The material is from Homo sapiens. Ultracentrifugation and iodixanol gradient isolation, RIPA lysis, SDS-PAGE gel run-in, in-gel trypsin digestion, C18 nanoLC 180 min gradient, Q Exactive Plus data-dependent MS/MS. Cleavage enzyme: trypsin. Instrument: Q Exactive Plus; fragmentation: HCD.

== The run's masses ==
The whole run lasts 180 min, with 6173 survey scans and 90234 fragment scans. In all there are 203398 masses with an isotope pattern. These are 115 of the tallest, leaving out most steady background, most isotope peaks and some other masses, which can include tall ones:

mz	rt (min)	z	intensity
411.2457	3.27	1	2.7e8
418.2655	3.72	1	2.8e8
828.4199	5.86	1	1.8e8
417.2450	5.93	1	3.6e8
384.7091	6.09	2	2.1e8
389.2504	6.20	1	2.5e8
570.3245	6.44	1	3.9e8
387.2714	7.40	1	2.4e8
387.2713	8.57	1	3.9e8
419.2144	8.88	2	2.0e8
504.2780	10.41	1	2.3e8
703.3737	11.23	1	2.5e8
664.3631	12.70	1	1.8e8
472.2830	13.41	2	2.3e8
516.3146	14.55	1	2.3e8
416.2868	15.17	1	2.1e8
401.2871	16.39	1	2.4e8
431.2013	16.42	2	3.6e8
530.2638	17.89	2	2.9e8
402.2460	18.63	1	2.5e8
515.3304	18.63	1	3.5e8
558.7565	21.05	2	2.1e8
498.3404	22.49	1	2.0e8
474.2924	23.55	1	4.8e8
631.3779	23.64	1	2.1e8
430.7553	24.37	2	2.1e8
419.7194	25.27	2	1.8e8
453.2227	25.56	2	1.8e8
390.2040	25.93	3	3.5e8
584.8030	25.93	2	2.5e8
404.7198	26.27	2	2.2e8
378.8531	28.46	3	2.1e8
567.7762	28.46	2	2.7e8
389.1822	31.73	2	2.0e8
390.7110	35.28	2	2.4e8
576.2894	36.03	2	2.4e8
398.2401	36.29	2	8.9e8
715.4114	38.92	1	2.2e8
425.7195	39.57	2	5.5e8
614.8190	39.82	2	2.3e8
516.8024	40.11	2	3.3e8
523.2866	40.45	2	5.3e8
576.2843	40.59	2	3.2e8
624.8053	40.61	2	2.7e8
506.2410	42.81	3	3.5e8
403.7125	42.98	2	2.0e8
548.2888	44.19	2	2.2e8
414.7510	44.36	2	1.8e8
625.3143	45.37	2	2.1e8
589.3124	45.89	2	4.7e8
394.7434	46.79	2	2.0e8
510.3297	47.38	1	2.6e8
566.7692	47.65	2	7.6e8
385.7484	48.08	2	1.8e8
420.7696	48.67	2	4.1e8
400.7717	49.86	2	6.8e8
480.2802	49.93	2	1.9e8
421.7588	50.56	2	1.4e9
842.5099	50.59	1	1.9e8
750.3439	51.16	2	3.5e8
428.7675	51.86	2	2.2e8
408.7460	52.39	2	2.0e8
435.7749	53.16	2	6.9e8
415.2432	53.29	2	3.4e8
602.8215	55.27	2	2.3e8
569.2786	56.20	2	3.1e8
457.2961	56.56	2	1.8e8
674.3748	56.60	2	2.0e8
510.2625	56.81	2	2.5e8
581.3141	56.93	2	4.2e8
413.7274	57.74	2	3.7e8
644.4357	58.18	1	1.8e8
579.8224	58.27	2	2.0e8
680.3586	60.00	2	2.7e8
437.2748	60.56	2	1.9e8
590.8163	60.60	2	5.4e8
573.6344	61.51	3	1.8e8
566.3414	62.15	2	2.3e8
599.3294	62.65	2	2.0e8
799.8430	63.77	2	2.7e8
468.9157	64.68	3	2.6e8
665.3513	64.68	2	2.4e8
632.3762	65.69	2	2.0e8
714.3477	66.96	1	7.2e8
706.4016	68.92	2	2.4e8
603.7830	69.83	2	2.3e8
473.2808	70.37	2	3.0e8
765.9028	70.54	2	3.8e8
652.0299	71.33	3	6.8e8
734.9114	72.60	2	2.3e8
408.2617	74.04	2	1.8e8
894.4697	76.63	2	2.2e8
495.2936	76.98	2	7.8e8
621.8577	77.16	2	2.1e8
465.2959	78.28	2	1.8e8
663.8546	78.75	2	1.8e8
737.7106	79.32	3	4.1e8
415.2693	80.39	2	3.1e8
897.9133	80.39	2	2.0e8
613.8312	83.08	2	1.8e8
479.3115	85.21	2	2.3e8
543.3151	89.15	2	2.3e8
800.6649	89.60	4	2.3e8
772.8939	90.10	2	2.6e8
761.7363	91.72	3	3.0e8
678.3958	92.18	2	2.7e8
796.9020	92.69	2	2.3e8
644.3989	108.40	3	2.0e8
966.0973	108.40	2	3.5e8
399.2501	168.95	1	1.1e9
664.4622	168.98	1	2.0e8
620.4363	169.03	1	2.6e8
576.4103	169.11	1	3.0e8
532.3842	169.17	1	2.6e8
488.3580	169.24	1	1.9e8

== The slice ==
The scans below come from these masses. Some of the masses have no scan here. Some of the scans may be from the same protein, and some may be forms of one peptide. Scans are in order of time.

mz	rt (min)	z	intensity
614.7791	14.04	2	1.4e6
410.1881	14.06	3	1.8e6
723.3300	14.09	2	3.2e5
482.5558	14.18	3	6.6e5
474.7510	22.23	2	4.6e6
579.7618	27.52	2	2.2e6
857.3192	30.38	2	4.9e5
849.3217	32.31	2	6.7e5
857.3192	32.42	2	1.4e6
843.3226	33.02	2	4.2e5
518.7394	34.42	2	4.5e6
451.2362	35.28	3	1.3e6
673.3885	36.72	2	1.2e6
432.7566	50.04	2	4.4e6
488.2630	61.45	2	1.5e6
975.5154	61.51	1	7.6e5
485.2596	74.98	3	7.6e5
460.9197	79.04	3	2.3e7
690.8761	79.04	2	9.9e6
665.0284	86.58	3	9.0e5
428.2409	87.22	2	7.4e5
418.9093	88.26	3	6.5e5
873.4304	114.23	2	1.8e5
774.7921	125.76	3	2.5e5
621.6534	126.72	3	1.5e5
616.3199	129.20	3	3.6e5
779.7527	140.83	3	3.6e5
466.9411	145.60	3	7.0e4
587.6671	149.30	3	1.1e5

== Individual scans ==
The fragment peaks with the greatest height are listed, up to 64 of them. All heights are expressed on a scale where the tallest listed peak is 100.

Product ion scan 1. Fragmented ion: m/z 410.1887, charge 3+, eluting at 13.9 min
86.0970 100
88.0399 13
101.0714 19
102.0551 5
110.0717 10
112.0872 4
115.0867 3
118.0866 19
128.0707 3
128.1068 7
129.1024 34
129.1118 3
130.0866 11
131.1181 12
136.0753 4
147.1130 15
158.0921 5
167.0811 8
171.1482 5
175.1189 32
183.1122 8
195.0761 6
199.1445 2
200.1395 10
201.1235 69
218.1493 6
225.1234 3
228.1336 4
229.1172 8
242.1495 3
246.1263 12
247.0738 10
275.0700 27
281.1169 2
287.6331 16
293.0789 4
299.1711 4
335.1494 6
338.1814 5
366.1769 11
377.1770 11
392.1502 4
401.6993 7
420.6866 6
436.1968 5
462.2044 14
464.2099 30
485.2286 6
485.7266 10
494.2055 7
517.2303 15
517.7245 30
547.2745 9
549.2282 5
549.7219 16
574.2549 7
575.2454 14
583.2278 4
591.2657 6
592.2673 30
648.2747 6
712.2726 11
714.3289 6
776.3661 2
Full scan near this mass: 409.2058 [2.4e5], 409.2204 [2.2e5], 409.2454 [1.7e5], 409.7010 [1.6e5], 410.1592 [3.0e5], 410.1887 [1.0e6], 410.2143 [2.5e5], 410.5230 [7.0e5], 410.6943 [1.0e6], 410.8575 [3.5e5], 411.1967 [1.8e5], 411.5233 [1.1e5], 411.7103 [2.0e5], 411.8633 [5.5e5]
Proposed peptide: LQM[+15.9949]KEM[+15.9949]TC[+57.0215]R
Confidence in the match: 99%
Annotated peaks:
175.1189 y1+
335.1494 y2+
436.1968 y3+
583.2278 y4+
712.2726 y5+
420.6866 y6++
494.2055 y7++
242.1495 b2+
158.0921 y1-NH3+
648.2747 y5-CH4SO+
776.3661 y6-CH4SO+
462.2044 y7-CH4SO++
549.2282 y8-H2O++
549.7219 y8-NH3++
225.1234 b2-NH3+
86.0970 Imm-L/I
101.0714 Imm-Q
102.0551 Imm-E
112.0872 Imm-R-NH3
129.1118 Imm-R

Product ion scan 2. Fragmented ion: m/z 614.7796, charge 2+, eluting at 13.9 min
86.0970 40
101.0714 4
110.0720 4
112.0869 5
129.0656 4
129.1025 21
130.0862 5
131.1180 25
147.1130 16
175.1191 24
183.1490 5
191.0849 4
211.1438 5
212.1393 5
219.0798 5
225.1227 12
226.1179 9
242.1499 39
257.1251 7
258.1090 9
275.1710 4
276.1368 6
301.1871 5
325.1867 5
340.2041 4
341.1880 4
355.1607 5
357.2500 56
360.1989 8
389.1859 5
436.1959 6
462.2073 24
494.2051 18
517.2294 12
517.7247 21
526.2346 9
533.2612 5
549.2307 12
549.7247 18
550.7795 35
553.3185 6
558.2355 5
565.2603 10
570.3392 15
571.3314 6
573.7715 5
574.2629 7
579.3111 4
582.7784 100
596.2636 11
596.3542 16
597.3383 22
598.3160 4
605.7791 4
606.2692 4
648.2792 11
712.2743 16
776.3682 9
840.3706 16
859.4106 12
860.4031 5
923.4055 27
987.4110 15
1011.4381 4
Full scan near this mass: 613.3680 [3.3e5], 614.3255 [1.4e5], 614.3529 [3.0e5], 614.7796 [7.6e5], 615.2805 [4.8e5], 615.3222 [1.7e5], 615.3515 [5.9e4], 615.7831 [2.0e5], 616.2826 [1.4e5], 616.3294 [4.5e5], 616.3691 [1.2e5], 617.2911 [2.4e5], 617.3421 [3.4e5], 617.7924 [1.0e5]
The same neutral mass as scan 1, at another charge and at about the same time. Shared peaks include that scan's b2+, y1+, y3+, y5+ and y7++.
Proposed peptide: LQM[+15.9949]KEM[+15.9949]TC[+57.0215]R
Confidence in the match: 99%
Annotated peaks:
175.1191 y1+
436.1959 y3+
712.2743 y5+
840.3706 y6+
987.4110 y7+
494.2051 y7++
558.2355 y8++
242.1499 b2+
389.1859 b3+
648.2792 y5-CH4SO+
776.3682 y6-CH4SO+
923.4055 y7-CH4SO+
462.2073 y7-CH4SO++
526.2346 y8-CH4SO++
549.2307 y8-H2O++
549.7247 y8-NH3++
225.1227 b2-NH3+
325.1867 b3-CH4SO+
582.7784 parent-CH4SO++
606.2692 parent-NH3++
86.0970 Imm-L/I
101.0714 Imm-Q
112.0869 Imm-R-NH3

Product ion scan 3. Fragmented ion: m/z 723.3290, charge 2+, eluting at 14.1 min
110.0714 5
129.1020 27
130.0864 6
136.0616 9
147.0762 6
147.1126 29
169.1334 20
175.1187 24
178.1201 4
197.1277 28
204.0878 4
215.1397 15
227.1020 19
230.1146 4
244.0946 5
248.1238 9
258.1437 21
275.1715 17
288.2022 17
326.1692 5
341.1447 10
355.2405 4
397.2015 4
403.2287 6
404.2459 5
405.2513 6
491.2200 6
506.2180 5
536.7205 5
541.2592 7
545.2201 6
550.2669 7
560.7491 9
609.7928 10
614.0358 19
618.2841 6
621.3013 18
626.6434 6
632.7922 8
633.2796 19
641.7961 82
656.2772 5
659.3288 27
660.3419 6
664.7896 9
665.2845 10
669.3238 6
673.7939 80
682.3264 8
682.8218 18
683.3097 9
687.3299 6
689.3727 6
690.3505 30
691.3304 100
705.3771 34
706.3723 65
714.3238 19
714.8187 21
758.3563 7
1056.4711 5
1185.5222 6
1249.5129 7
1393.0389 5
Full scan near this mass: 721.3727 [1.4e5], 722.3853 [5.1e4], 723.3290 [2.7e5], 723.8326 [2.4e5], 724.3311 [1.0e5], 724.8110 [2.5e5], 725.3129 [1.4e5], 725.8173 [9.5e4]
Proposed peptide: VPENTM[+15.9949]HAM[+15.9949]QQK
Confidence in the match: 99%
Annotated peaks:
147.1126 y1+
275.1715 y2+
403.2287 y3+
550.2669 y4+
621.3013 y5+
758.3563 y6+
560.7491 y9++
1249.5129 y10+
673.7939 y11++
197.1277 b2+
326.1692 b3+
541.2592 b5+
129.1020 y1-H2O+
130.0864 y1-NH3+
258.1437 y2-NH3+
1185.5222 y10-CH4SO+
641.7961 y11-CH4SO++
664.7896 y11-H2O++
665.2845 y11-NH3++
169.1334 a2+
691.3304 parent-CH4SO++
714.3238 parent-H2O++
714.8187 parent-NH3++
341.1447 internal PEN
110.0714 Imm-H

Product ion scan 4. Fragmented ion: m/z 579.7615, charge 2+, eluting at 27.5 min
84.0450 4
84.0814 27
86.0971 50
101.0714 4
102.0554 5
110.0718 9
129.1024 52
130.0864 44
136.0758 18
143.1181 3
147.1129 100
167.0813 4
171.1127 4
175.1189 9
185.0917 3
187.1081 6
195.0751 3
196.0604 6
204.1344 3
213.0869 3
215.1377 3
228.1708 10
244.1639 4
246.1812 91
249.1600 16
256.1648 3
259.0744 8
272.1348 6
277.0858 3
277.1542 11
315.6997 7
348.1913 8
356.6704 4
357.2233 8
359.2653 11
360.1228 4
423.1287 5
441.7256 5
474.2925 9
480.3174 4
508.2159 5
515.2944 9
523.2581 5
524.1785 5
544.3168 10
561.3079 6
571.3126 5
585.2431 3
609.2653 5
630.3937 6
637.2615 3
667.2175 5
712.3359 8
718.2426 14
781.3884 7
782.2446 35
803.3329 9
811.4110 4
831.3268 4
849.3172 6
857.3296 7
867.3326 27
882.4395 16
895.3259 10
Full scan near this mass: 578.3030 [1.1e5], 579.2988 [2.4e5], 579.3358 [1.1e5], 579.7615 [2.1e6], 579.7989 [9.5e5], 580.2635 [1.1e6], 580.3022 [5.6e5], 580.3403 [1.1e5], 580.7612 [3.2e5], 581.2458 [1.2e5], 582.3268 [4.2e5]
Proposed peptide: EM[+15.9949]TC[+47.9847]RDIVK
Confidence in the match: 90%
Annotated peaks:
147.1129 y1+
246.1812 y2+
359.2653 y3+
474.2925 y4+
630.3937 y5+
315.6997 y5++
781.3884 y6+
882.4395 y7+
441.7256 y7++
277.0858 b2+
129.1024 y1-H2O+
130.0864 y1-NH3+
228.1708 y2-H2O+
213.0869 b2-CH4SO+
259.0744 b2-H2O+
360.1228 b3-H2O+
667.2175 b5-H2O+
782.2446 b6-H2O+
895.3259 b7-H2O+
102.0554 a1+
272.1348 internal RD
423.1287 internal C[+47.9847]RD
524.1785 internal TC[+47.9847]RD
84.0450 Imm-E-H2O
84.0814 Imm-K-NH3
86.0971 Imm-L/I

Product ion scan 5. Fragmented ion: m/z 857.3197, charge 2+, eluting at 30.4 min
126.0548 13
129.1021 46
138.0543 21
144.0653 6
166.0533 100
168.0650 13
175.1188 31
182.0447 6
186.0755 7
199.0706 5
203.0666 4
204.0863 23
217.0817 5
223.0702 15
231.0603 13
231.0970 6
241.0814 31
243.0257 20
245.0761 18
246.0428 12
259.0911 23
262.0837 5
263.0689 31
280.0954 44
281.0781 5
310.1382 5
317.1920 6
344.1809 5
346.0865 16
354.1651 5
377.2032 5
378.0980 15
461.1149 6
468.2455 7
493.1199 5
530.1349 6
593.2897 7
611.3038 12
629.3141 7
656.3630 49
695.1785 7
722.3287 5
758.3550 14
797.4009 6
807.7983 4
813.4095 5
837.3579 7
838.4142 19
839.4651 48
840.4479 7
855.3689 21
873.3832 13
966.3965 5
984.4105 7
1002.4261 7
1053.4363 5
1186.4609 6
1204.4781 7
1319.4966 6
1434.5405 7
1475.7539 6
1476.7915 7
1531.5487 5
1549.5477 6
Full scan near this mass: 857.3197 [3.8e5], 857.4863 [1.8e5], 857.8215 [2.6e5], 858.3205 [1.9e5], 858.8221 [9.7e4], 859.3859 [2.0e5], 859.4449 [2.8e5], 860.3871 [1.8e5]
Proposed peptide: [+42.0106]-ESLKEEDESDDDNM[+15.9949]
Confidence in the match: 80%
Runners-up: anything else (confidence 20%)
Annotated peaks:
166.0533 y1+
280.0954 y2+
259.0911 b2+
629.3141 b5+
758.3550 b6+
873.3832 b7+
1002.4261 b8+
1204.4781 b10+
1434.5405 b12+
262.0837 y2-H2O+
263.0689 y2-NH3+
378.0980 y3-NH3+
493.1199 y4-NH3+
695.1785 y6-NH3+
241.0814 b2-H2O+
354.1651 b3-H2O+
611.3038 b5-H2O+
855.3689 b7-H2O+
984.4105 b8-H2O+
1531.5487 b13-NH3+
144.0653 a1+
231.0970 a2+
344.1809 a3+
199.0706 internal ES-H2O
203.0666 internal SD
217.0817 internal ES
231.0603 internal DD
245.0761 internal ED
346.0865 internal DDD

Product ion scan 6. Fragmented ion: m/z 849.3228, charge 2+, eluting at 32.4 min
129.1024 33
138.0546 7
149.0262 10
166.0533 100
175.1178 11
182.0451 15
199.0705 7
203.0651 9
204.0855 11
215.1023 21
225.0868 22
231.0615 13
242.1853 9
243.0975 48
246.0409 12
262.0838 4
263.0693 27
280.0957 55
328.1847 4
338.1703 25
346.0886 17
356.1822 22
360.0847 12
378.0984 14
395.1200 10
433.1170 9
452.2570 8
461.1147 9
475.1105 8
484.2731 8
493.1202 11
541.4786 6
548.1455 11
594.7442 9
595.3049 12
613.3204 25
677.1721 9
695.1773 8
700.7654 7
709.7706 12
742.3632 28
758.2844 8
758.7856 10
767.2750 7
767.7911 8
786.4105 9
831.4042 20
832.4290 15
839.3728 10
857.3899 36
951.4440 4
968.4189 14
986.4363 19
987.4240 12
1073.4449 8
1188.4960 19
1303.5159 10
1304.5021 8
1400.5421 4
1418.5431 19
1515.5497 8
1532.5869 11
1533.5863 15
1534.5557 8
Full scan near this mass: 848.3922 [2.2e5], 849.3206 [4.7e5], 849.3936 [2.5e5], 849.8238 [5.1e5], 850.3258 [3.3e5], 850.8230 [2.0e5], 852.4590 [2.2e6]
Proposed peptide: [+26.0157]-ESLKEEDESDDDNM[+15.9949]
Confidence in the match: 70%
Runners-up: anything else (confidence 30%)
Annotated peaks:
166.0533 y1+
280.0957 y2+
395.1200 y3+
243.0975 b2+
356.1822 b3+
484.2731 b4+
613.3204 b5+
742.3632 b6+
857.3899 b7+
986.4363 b8+
1188.4960 b10+
594.7442 b10++
1303.5159 b11+
1418.5431 b12+
709.7706 b12++
1532.5869 b13+
262.0838 y2-H2O+
263.0693 y2-NH3+
378.0984 y3-NH3+
493.1202 y4-NH3+
695.1773 y6-NH3+
225.0868 b2-H2O+
338.1703 b3-H2O+
595.3049 b5-H2O+
839.3728 b7-H2O+
968.4189 b8-H2O+
1400.5421 b12-H2O+
700.7654 b12-H2O++
1515.5497 b13-NH3+
758.2844 b13-NH3++
215.1023 a2+
328.1847 a3+
203.0651 internal SD
231.0615 internal DD
242.1853 internal LK
346.0886 internal DDD
433.1170 internal SDDD
758.7856 b13-NH3++ isotope
1533.5863 b13+ isotope

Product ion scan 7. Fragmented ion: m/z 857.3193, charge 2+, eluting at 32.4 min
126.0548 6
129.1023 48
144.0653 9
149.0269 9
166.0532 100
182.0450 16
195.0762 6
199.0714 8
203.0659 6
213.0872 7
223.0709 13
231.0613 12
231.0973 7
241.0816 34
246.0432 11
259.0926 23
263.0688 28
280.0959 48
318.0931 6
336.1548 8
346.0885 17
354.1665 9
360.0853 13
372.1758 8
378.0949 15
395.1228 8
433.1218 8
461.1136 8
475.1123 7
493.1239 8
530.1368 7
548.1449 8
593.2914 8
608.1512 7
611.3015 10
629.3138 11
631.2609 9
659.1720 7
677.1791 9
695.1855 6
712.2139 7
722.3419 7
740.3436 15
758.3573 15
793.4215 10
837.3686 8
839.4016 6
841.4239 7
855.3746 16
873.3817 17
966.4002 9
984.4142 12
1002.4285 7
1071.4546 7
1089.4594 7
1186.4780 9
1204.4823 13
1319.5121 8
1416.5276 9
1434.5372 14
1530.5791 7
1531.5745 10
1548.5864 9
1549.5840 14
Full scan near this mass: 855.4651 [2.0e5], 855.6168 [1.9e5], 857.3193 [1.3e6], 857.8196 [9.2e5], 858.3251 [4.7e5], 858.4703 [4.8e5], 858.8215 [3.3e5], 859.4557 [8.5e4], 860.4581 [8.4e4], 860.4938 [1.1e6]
Proposed peptide: [+42.0106]-ESLKEEDESDDDNM[+15.9949]
Confidence in the match: 45%
Runners-up: anything else (confidence 55%)
Annotated peaks:
166.0532 y1+
280.0959 y2+
395.1228 y3+
712.2139 y6+
259.0926 b2+
372.1758 b3+
629.3138 b5+
758.3573 b6+
873.3817 b7+
1002.4285 b8+
1089.4594 b9+
1204.4823 b10+
1319.5121 b11+
1434.5372 b12+
1548.5864 b13+
263.0688 y2-NH3+
378.0949 y3-NH3+
493.1239 y4-NH3+
608.1512 y5-NH3+
695.1855 y6-NH3+
241.0816 b2-H2O+
354.1665 b3-H2O+
611.3015 b5-H2O+
740.3436 b6-H2O+
855.3746 b7-H2O+
984.4142 b8-H2O+
1071.4546 b9-H2O+
1186.4780 b10-H2O+
1416.5276 b12-H2O+
1530.5791 b13-H2O+
144.0653 a1+
231.0973 a2+
203.0659 internal SD
231.0613 internal DD
318.0931 internal SDD
346.0885 internal DDD
433.1218 internal SDDD
1531.5745 b13-H2O+ isotope
1549.5840 b13+ isotope

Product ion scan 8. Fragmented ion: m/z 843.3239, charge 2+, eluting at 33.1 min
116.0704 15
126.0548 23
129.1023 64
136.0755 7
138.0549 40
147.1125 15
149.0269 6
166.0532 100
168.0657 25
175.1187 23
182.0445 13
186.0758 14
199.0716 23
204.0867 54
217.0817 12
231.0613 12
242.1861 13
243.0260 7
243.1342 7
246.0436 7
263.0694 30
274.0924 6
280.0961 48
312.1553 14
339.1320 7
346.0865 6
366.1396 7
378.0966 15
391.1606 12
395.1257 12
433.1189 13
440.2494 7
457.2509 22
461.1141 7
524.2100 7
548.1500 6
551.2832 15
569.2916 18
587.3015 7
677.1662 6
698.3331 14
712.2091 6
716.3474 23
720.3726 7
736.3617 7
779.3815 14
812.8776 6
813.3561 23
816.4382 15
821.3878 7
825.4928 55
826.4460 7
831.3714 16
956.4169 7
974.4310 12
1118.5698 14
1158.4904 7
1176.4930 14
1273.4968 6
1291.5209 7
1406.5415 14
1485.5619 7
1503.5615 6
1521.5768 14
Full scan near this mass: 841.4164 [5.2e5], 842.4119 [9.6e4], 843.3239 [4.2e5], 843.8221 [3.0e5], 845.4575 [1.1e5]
Proposed peptide: ESLKEEDE[+14.0157]SDDDNM[+15.9949]
Confidence in the match: 90%
Annotated peaks:
166.0532 y1+
280.0961 y2+
395.1257 y3+
712.2091 y6+
217.0817 b2+
587.3015 b5+
716.3474 b6+
831.3714 b7+
974.4310 b8+
1176.4930 b10+
1291.5209 b11+
1406.5415 b12+
263.0694 y2-NH3+
378.0966 y3-NH3+
199.0716 b2-H2O+
312.1553 b3-H2O+
440.2494 b4-H2O+
569.2916 b5-H2O+
698.3331 b6-H2O+
813.3561 b7-H2O+
956.4169 b8-H2O+
1158.4904 b10-H2O+
1273.4968 b11-H2O+
1503.5615 b13-NH3+
231.0613 internal DD
242.1861 internal LK
346.0865 internal DDD
433.1189 internal SDDD

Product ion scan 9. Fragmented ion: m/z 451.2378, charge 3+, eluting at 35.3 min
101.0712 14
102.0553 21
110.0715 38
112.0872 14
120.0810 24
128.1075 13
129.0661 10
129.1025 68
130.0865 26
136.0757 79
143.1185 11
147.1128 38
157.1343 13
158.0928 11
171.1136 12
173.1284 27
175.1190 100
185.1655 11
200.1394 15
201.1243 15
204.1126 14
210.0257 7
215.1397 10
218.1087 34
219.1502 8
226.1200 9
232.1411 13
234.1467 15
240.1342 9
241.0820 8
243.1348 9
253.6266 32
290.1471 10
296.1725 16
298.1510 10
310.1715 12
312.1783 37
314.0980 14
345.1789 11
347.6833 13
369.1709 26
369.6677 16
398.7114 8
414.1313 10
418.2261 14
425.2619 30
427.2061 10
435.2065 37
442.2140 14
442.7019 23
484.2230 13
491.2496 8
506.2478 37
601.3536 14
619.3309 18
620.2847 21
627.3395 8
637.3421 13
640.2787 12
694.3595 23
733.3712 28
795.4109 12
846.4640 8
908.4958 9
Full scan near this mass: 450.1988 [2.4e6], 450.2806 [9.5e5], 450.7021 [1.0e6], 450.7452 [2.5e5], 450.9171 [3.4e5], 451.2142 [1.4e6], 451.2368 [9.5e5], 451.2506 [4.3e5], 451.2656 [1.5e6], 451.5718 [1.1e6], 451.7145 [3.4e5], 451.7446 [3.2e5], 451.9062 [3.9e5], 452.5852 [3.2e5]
Proposed peptide: [+26.0157]-RDHALLEEQSK
Confidence in the match: 85%
Runners-up: anything else (confidence 15%)
Annotated peaks:
147.1128 y1+
234.1467 y2+
491.2496 y4+
620.2847 y5+
733.3712 y6+
846.4640 y7+
298.1510 b2+
435.2065 b3+
218.1087 b3++
506.2478 b4+
253.6266 b4++
619.3309 b5+
310.1715 b5++
129.1025 y1-H2O+
130.0865 y1-NH3+
345.1789 y3-NH3+
101.0712 Imm-Q
102.0553 Imm-E
110.0715 Imm-H
112.0872 Imm-R-NH3

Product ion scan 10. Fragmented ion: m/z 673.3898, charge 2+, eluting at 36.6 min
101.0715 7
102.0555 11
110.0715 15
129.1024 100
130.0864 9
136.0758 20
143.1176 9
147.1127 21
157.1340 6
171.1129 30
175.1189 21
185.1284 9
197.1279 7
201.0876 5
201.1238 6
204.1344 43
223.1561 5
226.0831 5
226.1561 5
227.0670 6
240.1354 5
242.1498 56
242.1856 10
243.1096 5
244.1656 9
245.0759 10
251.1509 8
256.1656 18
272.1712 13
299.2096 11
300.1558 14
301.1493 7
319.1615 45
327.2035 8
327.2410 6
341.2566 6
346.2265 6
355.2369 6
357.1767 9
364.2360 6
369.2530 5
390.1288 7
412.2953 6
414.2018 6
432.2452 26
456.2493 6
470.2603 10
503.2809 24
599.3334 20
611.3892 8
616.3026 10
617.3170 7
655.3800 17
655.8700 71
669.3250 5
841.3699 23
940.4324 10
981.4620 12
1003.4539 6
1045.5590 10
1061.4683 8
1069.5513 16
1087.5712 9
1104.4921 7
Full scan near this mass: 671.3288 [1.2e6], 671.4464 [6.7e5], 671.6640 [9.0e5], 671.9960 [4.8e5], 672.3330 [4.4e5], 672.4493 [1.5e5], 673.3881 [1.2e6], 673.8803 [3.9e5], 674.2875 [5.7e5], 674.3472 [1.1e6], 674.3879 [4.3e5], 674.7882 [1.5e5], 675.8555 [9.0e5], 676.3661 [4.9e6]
Proposed peptide: no reliable match

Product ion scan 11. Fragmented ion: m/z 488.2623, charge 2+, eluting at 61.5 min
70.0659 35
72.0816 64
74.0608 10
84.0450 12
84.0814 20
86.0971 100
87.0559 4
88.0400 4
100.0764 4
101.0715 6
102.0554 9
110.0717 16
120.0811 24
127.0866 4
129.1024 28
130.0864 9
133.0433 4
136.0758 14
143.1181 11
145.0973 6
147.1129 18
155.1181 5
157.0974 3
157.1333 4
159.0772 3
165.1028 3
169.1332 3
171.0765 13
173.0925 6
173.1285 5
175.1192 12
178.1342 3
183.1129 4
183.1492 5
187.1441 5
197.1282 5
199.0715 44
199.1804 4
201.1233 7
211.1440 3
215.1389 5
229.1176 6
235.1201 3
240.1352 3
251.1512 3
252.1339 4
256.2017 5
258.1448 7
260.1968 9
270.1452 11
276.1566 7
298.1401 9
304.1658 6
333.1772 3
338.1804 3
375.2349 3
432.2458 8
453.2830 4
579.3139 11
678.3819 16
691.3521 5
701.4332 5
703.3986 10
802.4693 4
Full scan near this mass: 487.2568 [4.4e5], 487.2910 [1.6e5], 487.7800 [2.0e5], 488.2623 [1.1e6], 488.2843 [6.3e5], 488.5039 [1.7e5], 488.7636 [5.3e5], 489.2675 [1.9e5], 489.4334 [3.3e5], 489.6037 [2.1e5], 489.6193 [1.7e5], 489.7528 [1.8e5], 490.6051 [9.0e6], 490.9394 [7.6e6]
Proposed peptide: [+26.0157]-DGVVFGVEK
Confidence in the match: 85%
Runners-up: anything else (confidence 15%)
Annotated peaks:
147.1129 y1+
276.1566 y2+
432.2458 y4+
579.3139 y5+
678.3819 y6+
199.0715 b2+
298.1401 b3+
129.1024 y1-H2O+
130.0864 y1-NH3+
258.1448 y2-H2O+
171.0765 a2+
270.1452 a3+
304.1658 internal VFG
72.0816 Imm-V
84.0450 Imm-E-H2O
84.0814 Imm-K-NH3
88.0400 Imm-D
102.0554 Imm-E
120.0811 Imm-F

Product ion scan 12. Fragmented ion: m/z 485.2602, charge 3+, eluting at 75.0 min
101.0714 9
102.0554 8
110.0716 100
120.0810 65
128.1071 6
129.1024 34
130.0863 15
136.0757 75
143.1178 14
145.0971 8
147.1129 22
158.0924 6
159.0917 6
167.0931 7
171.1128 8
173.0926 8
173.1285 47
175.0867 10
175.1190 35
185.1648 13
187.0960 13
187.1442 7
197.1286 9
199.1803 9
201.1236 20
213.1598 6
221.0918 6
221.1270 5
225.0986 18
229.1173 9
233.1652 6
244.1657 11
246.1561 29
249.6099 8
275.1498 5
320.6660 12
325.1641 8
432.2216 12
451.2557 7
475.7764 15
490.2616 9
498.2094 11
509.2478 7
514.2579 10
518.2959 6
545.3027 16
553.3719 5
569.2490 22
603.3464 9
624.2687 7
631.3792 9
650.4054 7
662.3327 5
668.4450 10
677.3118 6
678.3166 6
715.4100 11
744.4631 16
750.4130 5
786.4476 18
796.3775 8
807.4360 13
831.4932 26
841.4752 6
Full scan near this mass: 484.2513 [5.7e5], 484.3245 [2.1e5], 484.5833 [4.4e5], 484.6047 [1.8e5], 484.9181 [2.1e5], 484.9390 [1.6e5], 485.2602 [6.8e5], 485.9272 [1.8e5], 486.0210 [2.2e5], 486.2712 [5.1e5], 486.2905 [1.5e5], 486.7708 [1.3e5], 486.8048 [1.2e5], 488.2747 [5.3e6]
Proposed peptide: [+57.0215]-HVGM[+15.9949]AVAGLLADAR
Confidence in the match: 45%
Runners-up: H[+57.0215]VGM[+15.9949]AVAGLLADAR (confidence 25%); anything else (confidence 30%)
Too few site-determining ions to place the modification firmly.
Annotated peaks, taking the likeliest candidate:
175.1190 y1+
246.1561 y2+
432.2216 y4+
545.3027 y5+
715.4100 y7+
786.4476 y8+
498.2094 b4+
249.6099 b4++
569.2490 b5+
796.3775 b8+
158.0924 y1-NH3+
167.0931 a1+
110.0716 Imm-H

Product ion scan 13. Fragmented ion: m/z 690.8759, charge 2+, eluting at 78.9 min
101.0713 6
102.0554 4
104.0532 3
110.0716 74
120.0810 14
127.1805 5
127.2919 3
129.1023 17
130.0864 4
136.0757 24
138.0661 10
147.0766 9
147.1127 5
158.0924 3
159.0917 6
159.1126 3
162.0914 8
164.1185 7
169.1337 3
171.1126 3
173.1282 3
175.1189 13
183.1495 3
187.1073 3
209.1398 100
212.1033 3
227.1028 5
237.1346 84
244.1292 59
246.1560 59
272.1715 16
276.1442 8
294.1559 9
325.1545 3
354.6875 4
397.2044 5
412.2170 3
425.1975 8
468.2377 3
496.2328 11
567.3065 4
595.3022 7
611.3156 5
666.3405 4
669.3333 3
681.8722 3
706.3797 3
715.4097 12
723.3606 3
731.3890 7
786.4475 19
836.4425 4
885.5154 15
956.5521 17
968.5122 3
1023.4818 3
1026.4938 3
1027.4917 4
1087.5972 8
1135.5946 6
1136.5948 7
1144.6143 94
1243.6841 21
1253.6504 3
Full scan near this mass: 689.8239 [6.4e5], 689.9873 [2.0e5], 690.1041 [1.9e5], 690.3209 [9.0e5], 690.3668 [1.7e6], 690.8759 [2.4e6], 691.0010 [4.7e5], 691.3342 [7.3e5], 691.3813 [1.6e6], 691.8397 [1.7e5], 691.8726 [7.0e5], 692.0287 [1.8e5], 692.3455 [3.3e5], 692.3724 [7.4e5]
Proposed peptide: HVGMAVAGLLADAR
Confidence in the match: 99%
Annotated peaks:
175.1189 y1+
246.1560 y2+
715.4097 y7+
786.4475 y8+
885.5154 y9+
956.5521 y10+
1087.5972 y11+
1144.6143 y12+
1243.6841 y13+
237.1346 b2+
294.1559 b3+
425.1975 b4+
496.2328 b5+
595.3022 b6+
666.3405 b7+
723.3606 b8+
836.4425 b9+
1135.5946 b12+
158.0924 y1-NH3+
276.1442 b3-H2O+
209.1398 a2+
397.2044 a4+
468.2377 a5+
567.3065 a6+
681.8722 parent-H2O++
171.1126 internal AV
104.0532 Imm-M
110.0716 Imm-H
1136.5948 b12+ isotope

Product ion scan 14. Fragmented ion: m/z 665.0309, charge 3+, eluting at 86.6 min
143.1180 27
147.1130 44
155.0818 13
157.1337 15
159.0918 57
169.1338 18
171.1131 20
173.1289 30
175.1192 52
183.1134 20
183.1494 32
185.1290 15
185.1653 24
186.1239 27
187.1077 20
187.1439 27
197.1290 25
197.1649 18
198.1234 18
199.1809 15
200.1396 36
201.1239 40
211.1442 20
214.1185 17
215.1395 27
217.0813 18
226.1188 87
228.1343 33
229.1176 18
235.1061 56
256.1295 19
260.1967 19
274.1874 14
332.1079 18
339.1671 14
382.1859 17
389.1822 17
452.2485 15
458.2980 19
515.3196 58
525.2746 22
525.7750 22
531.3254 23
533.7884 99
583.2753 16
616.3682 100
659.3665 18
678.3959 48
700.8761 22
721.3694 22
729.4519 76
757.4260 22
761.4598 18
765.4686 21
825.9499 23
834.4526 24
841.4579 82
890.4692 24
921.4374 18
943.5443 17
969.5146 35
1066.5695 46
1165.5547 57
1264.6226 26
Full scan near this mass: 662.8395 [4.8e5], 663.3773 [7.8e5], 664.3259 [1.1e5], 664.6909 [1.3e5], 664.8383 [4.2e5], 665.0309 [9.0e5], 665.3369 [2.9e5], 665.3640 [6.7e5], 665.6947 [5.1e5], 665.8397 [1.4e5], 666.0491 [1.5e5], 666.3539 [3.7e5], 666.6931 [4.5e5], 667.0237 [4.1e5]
Proposed peptide: FPHPIEISEDVITGPTIK
Confidence in the match: 99%
Annotated peaks:
147.1130 y1+
260.1967 y2+
458.2980 y4+
515.3196 y5+
616.3682 y6+
729.4519 y7+
943.5443 y9+
382.1859 b3+
721.3694 b6+
834.4526 b7+
1165.5547 b10+
583.2753 b10++
1264.6226 b11+
256.1295 internal TGP
332.1079 internal SED

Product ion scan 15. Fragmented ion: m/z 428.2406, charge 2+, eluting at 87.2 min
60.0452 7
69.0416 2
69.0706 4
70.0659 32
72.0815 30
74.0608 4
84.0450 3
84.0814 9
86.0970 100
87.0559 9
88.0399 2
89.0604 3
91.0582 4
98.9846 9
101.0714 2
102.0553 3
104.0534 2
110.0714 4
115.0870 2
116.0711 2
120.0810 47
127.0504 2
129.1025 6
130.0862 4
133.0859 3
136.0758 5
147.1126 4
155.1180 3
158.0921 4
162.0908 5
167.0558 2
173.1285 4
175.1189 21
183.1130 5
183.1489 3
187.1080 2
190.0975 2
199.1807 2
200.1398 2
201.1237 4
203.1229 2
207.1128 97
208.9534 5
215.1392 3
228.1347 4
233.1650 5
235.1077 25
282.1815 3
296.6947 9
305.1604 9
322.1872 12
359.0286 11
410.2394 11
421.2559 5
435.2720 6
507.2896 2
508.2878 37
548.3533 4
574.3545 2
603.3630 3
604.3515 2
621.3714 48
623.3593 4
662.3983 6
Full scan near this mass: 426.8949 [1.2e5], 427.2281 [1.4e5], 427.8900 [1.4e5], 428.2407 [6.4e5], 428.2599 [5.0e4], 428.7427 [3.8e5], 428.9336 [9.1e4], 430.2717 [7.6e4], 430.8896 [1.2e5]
Proposed peptide: SFLSVFR
Confidence in the match: 99%
Annotated peaks:
175.1189 y1+
322.1872 y2+
421.2559 y3+
508.2878 y4+
621.3714 y5+
235.1077 b2+
158.0921 y1-NH3+
305.1604 y2-NH3+
603.3630 y5-H2O+
604.3515 y5-NH3+
60.0452 a1+
207.1128 a2+
173.1285 internal LS-CO
183.1130 internal LS-H2O
187.1080 internal SV
201.1237 internal LS
72.0815 Imm-V
86.0970 Imm-L/I
120.0810 Imm-F

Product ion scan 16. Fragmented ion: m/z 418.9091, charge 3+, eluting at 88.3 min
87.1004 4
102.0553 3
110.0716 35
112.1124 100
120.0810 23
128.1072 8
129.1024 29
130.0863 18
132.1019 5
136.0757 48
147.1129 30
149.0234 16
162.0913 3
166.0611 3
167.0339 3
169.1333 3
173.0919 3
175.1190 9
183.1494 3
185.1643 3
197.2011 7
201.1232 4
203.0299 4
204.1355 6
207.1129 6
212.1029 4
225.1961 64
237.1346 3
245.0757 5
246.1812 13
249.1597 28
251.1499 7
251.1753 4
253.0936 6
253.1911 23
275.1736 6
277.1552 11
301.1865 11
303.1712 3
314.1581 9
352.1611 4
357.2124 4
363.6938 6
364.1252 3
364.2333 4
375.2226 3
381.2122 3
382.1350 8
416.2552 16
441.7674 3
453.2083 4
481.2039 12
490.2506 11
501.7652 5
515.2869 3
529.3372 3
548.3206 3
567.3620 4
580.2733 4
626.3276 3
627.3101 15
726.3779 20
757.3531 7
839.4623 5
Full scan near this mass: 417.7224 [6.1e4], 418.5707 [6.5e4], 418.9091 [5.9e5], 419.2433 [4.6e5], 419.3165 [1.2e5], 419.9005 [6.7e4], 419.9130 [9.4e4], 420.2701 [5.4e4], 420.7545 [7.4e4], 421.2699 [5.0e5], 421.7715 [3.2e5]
Proposed peptide: [+26.0157]-IIYIVHDEVK
Confidence in the match: 85%
Runners-up: anything else (confidence 15%)
Annotated peaks:
147.1129 y1+
246.1812 y2+
375.2226 y3+
490.2506 y4+
627.3101 y5+
314.1581 y5++
726.3779 y6+
363.6938 y6++
839.4623 y7+
501.7652 y8++
253.1911 b2+
416.2552 b3+
529.3372 b4+
129.1024 y1-H2O+
130.0863 y1-NH3+
357.2124 y3-H2O+
112.1124 a1+
225.1961 a2+
237.1346 internal VH
245.0757 internal DE
249.1597 internal IY-CO
253.0936 internal HD
277.1552 internal IY
352.1611 internal VHD
364.1252 internal HDE-H2O
382.1350 internal HDE
481.2039 internal VHDE
102.0553 Imm-E
110.0716 Imm-H
136.0757 Imm-Y

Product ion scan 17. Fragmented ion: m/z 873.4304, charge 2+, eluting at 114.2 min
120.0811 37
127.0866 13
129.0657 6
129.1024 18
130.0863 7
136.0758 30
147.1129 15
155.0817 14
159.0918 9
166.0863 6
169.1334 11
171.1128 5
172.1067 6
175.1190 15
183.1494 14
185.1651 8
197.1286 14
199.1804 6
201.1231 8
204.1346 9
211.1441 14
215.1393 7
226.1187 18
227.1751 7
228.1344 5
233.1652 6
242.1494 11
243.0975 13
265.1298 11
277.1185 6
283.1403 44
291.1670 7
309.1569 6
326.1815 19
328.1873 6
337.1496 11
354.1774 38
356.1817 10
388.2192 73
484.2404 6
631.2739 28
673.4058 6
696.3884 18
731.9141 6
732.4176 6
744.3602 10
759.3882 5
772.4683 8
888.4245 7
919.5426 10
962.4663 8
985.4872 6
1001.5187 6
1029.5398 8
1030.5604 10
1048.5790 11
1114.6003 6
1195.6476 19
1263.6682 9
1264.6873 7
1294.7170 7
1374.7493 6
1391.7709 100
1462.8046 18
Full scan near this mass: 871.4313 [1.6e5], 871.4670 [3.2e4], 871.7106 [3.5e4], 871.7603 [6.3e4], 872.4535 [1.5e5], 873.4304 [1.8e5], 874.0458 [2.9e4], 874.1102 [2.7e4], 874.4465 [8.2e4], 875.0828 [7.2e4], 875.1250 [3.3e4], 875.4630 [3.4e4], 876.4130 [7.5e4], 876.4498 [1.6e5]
Proposed peptide: [+43.0058]-AELQM[+15.9949]LLEEEIPSGK
Confidence in the match: 80%
Runners-up: anything else (confidence 20%)
Annotated peaks:
147.1129 y1+
204.1346 y2+
291.1670 y3+
388.2192 y4+
759.3882 y7+
888.4245 y8+
1001.5187 y9+
1114.6003 y10+
129.1024 y1-H2O+
130.0863 y1-NH3+

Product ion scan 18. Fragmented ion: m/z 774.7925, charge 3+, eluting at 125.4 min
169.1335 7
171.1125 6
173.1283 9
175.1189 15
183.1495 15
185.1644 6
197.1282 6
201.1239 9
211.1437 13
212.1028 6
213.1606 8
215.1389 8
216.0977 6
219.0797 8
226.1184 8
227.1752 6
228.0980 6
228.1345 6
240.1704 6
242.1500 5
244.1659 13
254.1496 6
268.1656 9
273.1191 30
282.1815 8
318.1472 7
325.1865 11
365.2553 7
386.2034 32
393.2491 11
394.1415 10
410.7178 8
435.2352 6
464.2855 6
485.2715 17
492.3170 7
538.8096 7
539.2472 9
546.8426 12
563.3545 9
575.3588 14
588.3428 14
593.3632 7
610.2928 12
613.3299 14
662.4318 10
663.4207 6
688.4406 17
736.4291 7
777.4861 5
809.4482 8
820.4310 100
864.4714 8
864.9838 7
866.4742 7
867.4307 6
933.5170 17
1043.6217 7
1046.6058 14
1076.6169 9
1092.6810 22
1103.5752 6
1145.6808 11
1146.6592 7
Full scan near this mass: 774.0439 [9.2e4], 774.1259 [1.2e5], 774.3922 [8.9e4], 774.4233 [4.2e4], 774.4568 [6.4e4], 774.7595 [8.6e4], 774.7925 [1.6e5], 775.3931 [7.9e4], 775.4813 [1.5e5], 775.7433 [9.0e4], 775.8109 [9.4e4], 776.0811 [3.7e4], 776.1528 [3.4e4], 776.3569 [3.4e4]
Proposed peptide: unassigned

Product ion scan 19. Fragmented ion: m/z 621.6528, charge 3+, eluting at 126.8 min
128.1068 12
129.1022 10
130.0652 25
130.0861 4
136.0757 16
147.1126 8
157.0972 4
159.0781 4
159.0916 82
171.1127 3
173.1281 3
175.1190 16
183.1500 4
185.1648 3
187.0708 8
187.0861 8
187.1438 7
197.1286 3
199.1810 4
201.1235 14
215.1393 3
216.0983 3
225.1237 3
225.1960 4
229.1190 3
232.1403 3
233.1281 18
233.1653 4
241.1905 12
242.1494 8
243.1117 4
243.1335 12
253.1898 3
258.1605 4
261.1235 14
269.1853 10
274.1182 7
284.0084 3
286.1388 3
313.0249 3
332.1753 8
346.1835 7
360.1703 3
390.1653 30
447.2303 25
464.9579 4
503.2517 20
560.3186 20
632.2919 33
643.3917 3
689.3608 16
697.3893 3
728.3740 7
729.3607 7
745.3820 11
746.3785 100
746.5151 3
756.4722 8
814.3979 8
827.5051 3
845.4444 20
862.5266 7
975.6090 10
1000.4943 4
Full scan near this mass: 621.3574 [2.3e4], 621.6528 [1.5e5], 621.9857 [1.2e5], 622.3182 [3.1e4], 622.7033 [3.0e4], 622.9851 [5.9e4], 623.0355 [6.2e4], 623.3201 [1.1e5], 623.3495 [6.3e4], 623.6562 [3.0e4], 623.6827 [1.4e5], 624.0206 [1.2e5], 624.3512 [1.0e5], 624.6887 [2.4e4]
Proposed peptide: [+42.0106]-AFELELSWVGELTNGR
Confidence in the match: 90%
Annotated peaks:
175.1190 y1+
232.1403 y2+
346.1835 y3+
447.2303 y4+
560.3186 y5+
689.3608 y6+
746.3785 y7+
845.4444 y8+
261.1235 b2+
390.1653 b3+
503.2517 b4+
632.2919 b5+
745.3820 b6+
728.3740 y7-H2O+
729.3607 y7-NH3+
243.1117 b2-H2O+
814.3979 b7-H2O+
233.1281 a2+
129.1022 internal VG-CO
157.0972 internal VG
159.0781 internal GE-CO
173.1281 internal LS-CO
187.0708 internal GE
187.1438 internal LT-CO
197.1286 internal LT-H2O
201.1235 internal LS
215.1393 internal LT
216.0983 internal TN
225.1237 internal EL-H2O
243.1335 internal EL
274.1182 internal SW
286.1388 internal VGE
159.0916 Imm-W

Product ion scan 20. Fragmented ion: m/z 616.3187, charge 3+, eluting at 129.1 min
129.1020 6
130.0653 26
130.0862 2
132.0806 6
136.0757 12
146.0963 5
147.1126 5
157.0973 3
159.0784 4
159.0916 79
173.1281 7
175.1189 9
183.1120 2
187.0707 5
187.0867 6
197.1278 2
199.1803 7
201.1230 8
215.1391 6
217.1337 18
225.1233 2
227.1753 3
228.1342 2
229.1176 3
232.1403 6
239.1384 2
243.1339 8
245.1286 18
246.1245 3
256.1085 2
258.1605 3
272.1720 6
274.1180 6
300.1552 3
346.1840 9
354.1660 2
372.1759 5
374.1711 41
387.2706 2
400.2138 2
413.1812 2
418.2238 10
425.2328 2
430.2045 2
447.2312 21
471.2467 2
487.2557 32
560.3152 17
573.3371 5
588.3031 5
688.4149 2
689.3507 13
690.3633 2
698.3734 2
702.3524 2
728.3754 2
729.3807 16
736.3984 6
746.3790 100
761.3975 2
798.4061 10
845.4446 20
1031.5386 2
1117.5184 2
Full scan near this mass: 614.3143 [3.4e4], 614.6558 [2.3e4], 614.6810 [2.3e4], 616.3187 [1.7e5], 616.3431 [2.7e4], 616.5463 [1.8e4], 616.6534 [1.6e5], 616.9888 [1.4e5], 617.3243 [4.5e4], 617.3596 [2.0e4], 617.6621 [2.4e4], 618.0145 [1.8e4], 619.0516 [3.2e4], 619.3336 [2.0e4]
Against scan 19, this peptide measures about 16.00 Da lighter. Shared peaks include that scan's y1+, y2+, y3+, y4+, y5+, y7+ and y8+. Shifted by that mass: scan 19's b2+ to 245.1286, b3+ to 374.1711, b4+ to 487.2557, b6+ to 729.3807.
Proposed peptide: [+26.0157]-AFELELSWVGELTNGR
Confidence in the match: 90%
Annotated peaks:
175.1189 y1+
232.1403 y2+
346.1840 y3+
447.2312 y4+
560.3152 y5+
746.3790 y7+
845.4446 y8+
245.1286 b2+
374.1711 b3+
487.2557 b4+
729.3807 b6+
430.2045 y4-NH3+
728.3754 y7-H2O+
798.4061 b7-H2O+
217.1337 a2+
129.1020 internal VG-CO
157.0973 internal VG
159.0784 internal GE-CO
173.1281 internal LS-CO
183.1120 internal LS-H2O
187.0707 internal GE
197.1278 internal LT-H2O
201.1230 internal LS
215.1391 internal LT
225.1233 internal EL-H2O
243.1339 internal EL
246.1245 internal SW-CO
256.1085 internal SW-H2O
274.1180 internal SW
300.1552 internal GEL
354.1660 internal ELE-H2O
372.1759 internal ELE
159.0916 Imm-W

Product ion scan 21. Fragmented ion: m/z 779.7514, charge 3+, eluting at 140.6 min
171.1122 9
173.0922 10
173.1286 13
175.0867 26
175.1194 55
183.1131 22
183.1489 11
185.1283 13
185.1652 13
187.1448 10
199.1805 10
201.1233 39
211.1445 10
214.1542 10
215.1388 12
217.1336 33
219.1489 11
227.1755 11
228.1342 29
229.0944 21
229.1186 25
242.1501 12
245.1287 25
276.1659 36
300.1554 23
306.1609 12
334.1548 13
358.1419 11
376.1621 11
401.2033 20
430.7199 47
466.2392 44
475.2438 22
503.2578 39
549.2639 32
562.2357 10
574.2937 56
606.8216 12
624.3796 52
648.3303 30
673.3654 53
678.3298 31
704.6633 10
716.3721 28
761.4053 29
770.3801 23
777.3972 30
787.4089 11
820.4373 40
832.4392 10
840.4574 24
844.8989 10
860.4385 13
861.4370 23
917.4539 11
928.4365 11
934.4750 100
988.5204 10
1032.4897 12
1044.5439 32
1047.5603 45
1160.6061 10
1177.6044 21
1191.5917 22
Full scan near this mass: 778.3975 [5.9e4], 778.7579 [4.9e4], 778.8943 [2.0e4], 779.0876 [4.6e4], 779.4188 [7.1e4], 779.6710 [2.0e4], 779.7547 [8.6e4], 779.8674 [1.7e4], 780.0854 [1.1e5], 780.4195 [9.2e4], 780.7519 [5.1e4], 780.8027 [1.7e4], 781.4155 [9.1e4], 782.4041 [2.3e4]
Proposed peptide: QM[+15.9949]VFGVVTAIDLLNFVAAQER
Confidence in the match: 99%
Annotated peaks:
175.1194 y1+
503.2578 y4+
574.2937 y5+
673.3654 y6+
820.4373 y7+
934.4750 y8+
1047.5603 y9+
678.3298 b6+
777.3972 b7+
1177.6044 b11+
917.4539 y8-NH3+
358.1419 b3-NH3+
562.2357 b5-NH3+
860.4385 b8-H2O+
242.1501 internal VAA
300.1554 internal AID
401.2033 internal TAID

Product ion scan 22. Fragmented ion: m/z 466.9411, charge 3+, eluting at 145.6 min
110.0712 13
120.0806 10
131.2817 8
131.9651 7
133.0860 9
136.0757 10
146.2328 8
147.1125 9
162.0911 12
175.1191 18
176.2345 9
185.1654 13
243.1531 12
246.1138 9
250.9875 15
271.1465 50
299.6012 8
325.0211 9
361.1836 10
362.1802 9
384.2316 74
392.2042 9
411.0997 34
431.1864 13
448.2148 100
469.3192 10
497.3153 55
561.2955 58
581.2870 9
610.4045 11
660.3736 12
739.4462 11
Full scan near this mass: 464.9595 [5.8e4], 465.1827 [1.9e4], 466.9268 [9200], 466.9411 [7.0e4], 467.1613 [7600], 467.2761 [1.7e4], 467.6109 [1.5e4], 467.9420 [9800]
Proposed peptide: [+26.0157]-LMLLLEVISGER
Confidence in the match: 90%
Annotated peaks:
175.1191 y1+
361.1836 y3+
448.2148 y4+
561.2955 y5+
660.3736 y6+
271.1465 b2+
384.2316 b3+
497.3153 b4+
610.4045 b5+
739.4462 b6+
431.1864 y4-NH3+
243.1531 a2+
469.3192 a4+

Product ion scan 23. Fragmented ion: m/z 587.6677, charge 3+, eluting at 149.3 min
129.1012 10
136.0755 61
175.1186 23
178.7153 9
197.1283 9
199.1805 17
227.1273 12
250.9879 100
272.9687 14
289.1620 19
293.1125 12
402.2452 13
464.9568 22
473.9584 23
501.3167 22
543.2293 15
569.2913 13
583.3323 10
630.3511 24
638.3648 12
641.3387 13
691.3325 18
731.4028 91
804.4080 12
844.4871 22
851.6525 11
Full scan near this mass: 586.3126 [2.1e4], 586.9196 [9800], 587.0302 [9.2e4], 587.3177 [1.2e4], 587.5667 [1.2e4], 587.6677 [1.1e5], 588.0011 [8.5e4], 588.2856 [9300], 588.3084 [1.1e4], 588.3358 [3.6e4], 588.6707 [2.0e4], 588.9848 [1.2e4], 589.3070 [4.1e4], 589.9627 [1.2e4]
Proposed peptide: YEDALVLLLTEVLNR
Confidence in the match: 99%
Annotated peaks:
175.1186 y1+
289.1620 y2+
402.2452 y3+
501.3167 y4+
630.3511 y5+
731.4028 y6+
844.4871 y7+
293.1125 b2+
691.3325 b6+
804.4080 b7+
136.0755 Imm-Y

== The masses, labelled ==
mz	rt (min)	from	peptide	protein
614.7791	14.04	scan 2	LQM[+15.9949]KEM[+15.9949]TC[+57.0215]R	PSMA3
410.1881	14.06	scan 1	LQM[+15.9949]KEM[+15.9949]TC[+57.0215]R	PSMA3
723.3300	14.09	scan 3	VPENTM[+15.9949]HAM[+15.9949]QQK	ACTN1
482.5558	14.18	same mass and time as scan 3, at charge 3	VPENTM[+15.9949]HAM[+15.9949]QQK	ACTN1
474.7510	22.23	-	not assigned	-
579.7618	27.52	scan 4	EM[+15.9949]TC[+47.9847]RDIVK	PSMA3
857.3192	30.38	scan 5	[+42.0106]-ESLKEEDESDDDNM[+15.9949] (uncertain)	PSMA3, if the peptide is right
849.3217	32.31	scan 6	[+26.0157]-ESLKEEDESDDDNM[+15.9949] (uncertain)	PSMA3, if the peptide is right
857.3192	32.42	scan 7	[+42.0106]-ESLKEEDESDDDNM[+15.9949] (only a guess)	PSMA3, if the peptide is right
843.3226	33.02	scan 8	ESLKEEDE[+14.0157]SDDDNM[+15.9949]	PSMA3
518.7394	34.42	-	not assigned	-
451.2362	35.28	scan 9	[+26.0157]-RDHALLEEQSK	ACTN4
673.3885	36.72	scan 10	not assigned	-
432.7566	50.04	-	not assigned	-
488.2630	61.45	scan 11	[+26.0157]-DGVVFGVEK	PSMA3
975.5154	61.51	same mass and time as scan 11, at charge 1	[+26.0157]-DGVVFGVEK	PSMA3
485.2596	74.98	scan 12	[+57.0215]-HVGM[+15.9949]AVAGLLADAR (only a guess)	PSMA3, if the peptide is right
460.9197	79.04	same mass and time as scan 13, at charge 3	HVGMAVAGLLADAR	PSMA3
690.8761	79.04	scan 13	HVGMAVAGLLADAR	PSMA3
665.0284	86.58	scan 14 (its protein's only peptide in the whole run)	FPHPIEISEDVITGPTIK	NCR3LG1 (rests on one peptide)
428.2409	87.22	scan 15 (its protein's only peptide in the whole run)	SFLSVFR	RAD9A (or a close relative) (rests on one peptide)
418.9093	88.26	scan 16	[+26.0157]-IIYIVHDEVK	PSMA3
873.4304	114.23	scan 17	[+43.0058]-AELQM[+15.9949]LLEEEIPSGK (uncertain)	ABI1, if the peptide is right
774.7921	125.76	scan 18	not assigned	-
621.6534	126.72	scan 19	[+42.0106]-AFELELSWVGELTNGR	PSMA3
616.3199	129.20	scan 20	[+26.0157]-AFELELSWVGELTNGR	PSMA3
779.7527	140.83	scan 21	QM[+15.9949]VFGVVTAIDLLNFVAAQER	CBS
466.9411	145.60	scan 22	[+26.0157]-LMLLLEVISGER	ACTN4 (or a close relative)
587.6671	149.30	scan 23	YEDALVLLLTEVLNR	XPO6

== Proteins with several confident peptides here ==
- Scans 1, 2, 4, 8, 11, 13, 16, 19 and 20: 7 peptides of Proteasome subunit alpha type-3 (PSMA3, P25788). These scans cover residues 44-52, 73-86, 180-192, 197-206, 209-224 and 242-255 of its 255 residues. Scans 5, 6, 7 and 12 may belong here too.
- Scans 9 and 22: 2 peptides of Alpha-actinin-4 (ACTN4, O43707). These scans cover residues 84-95 and 633-643 of its 911 residues. 1 of the peptides could also come from a close relative.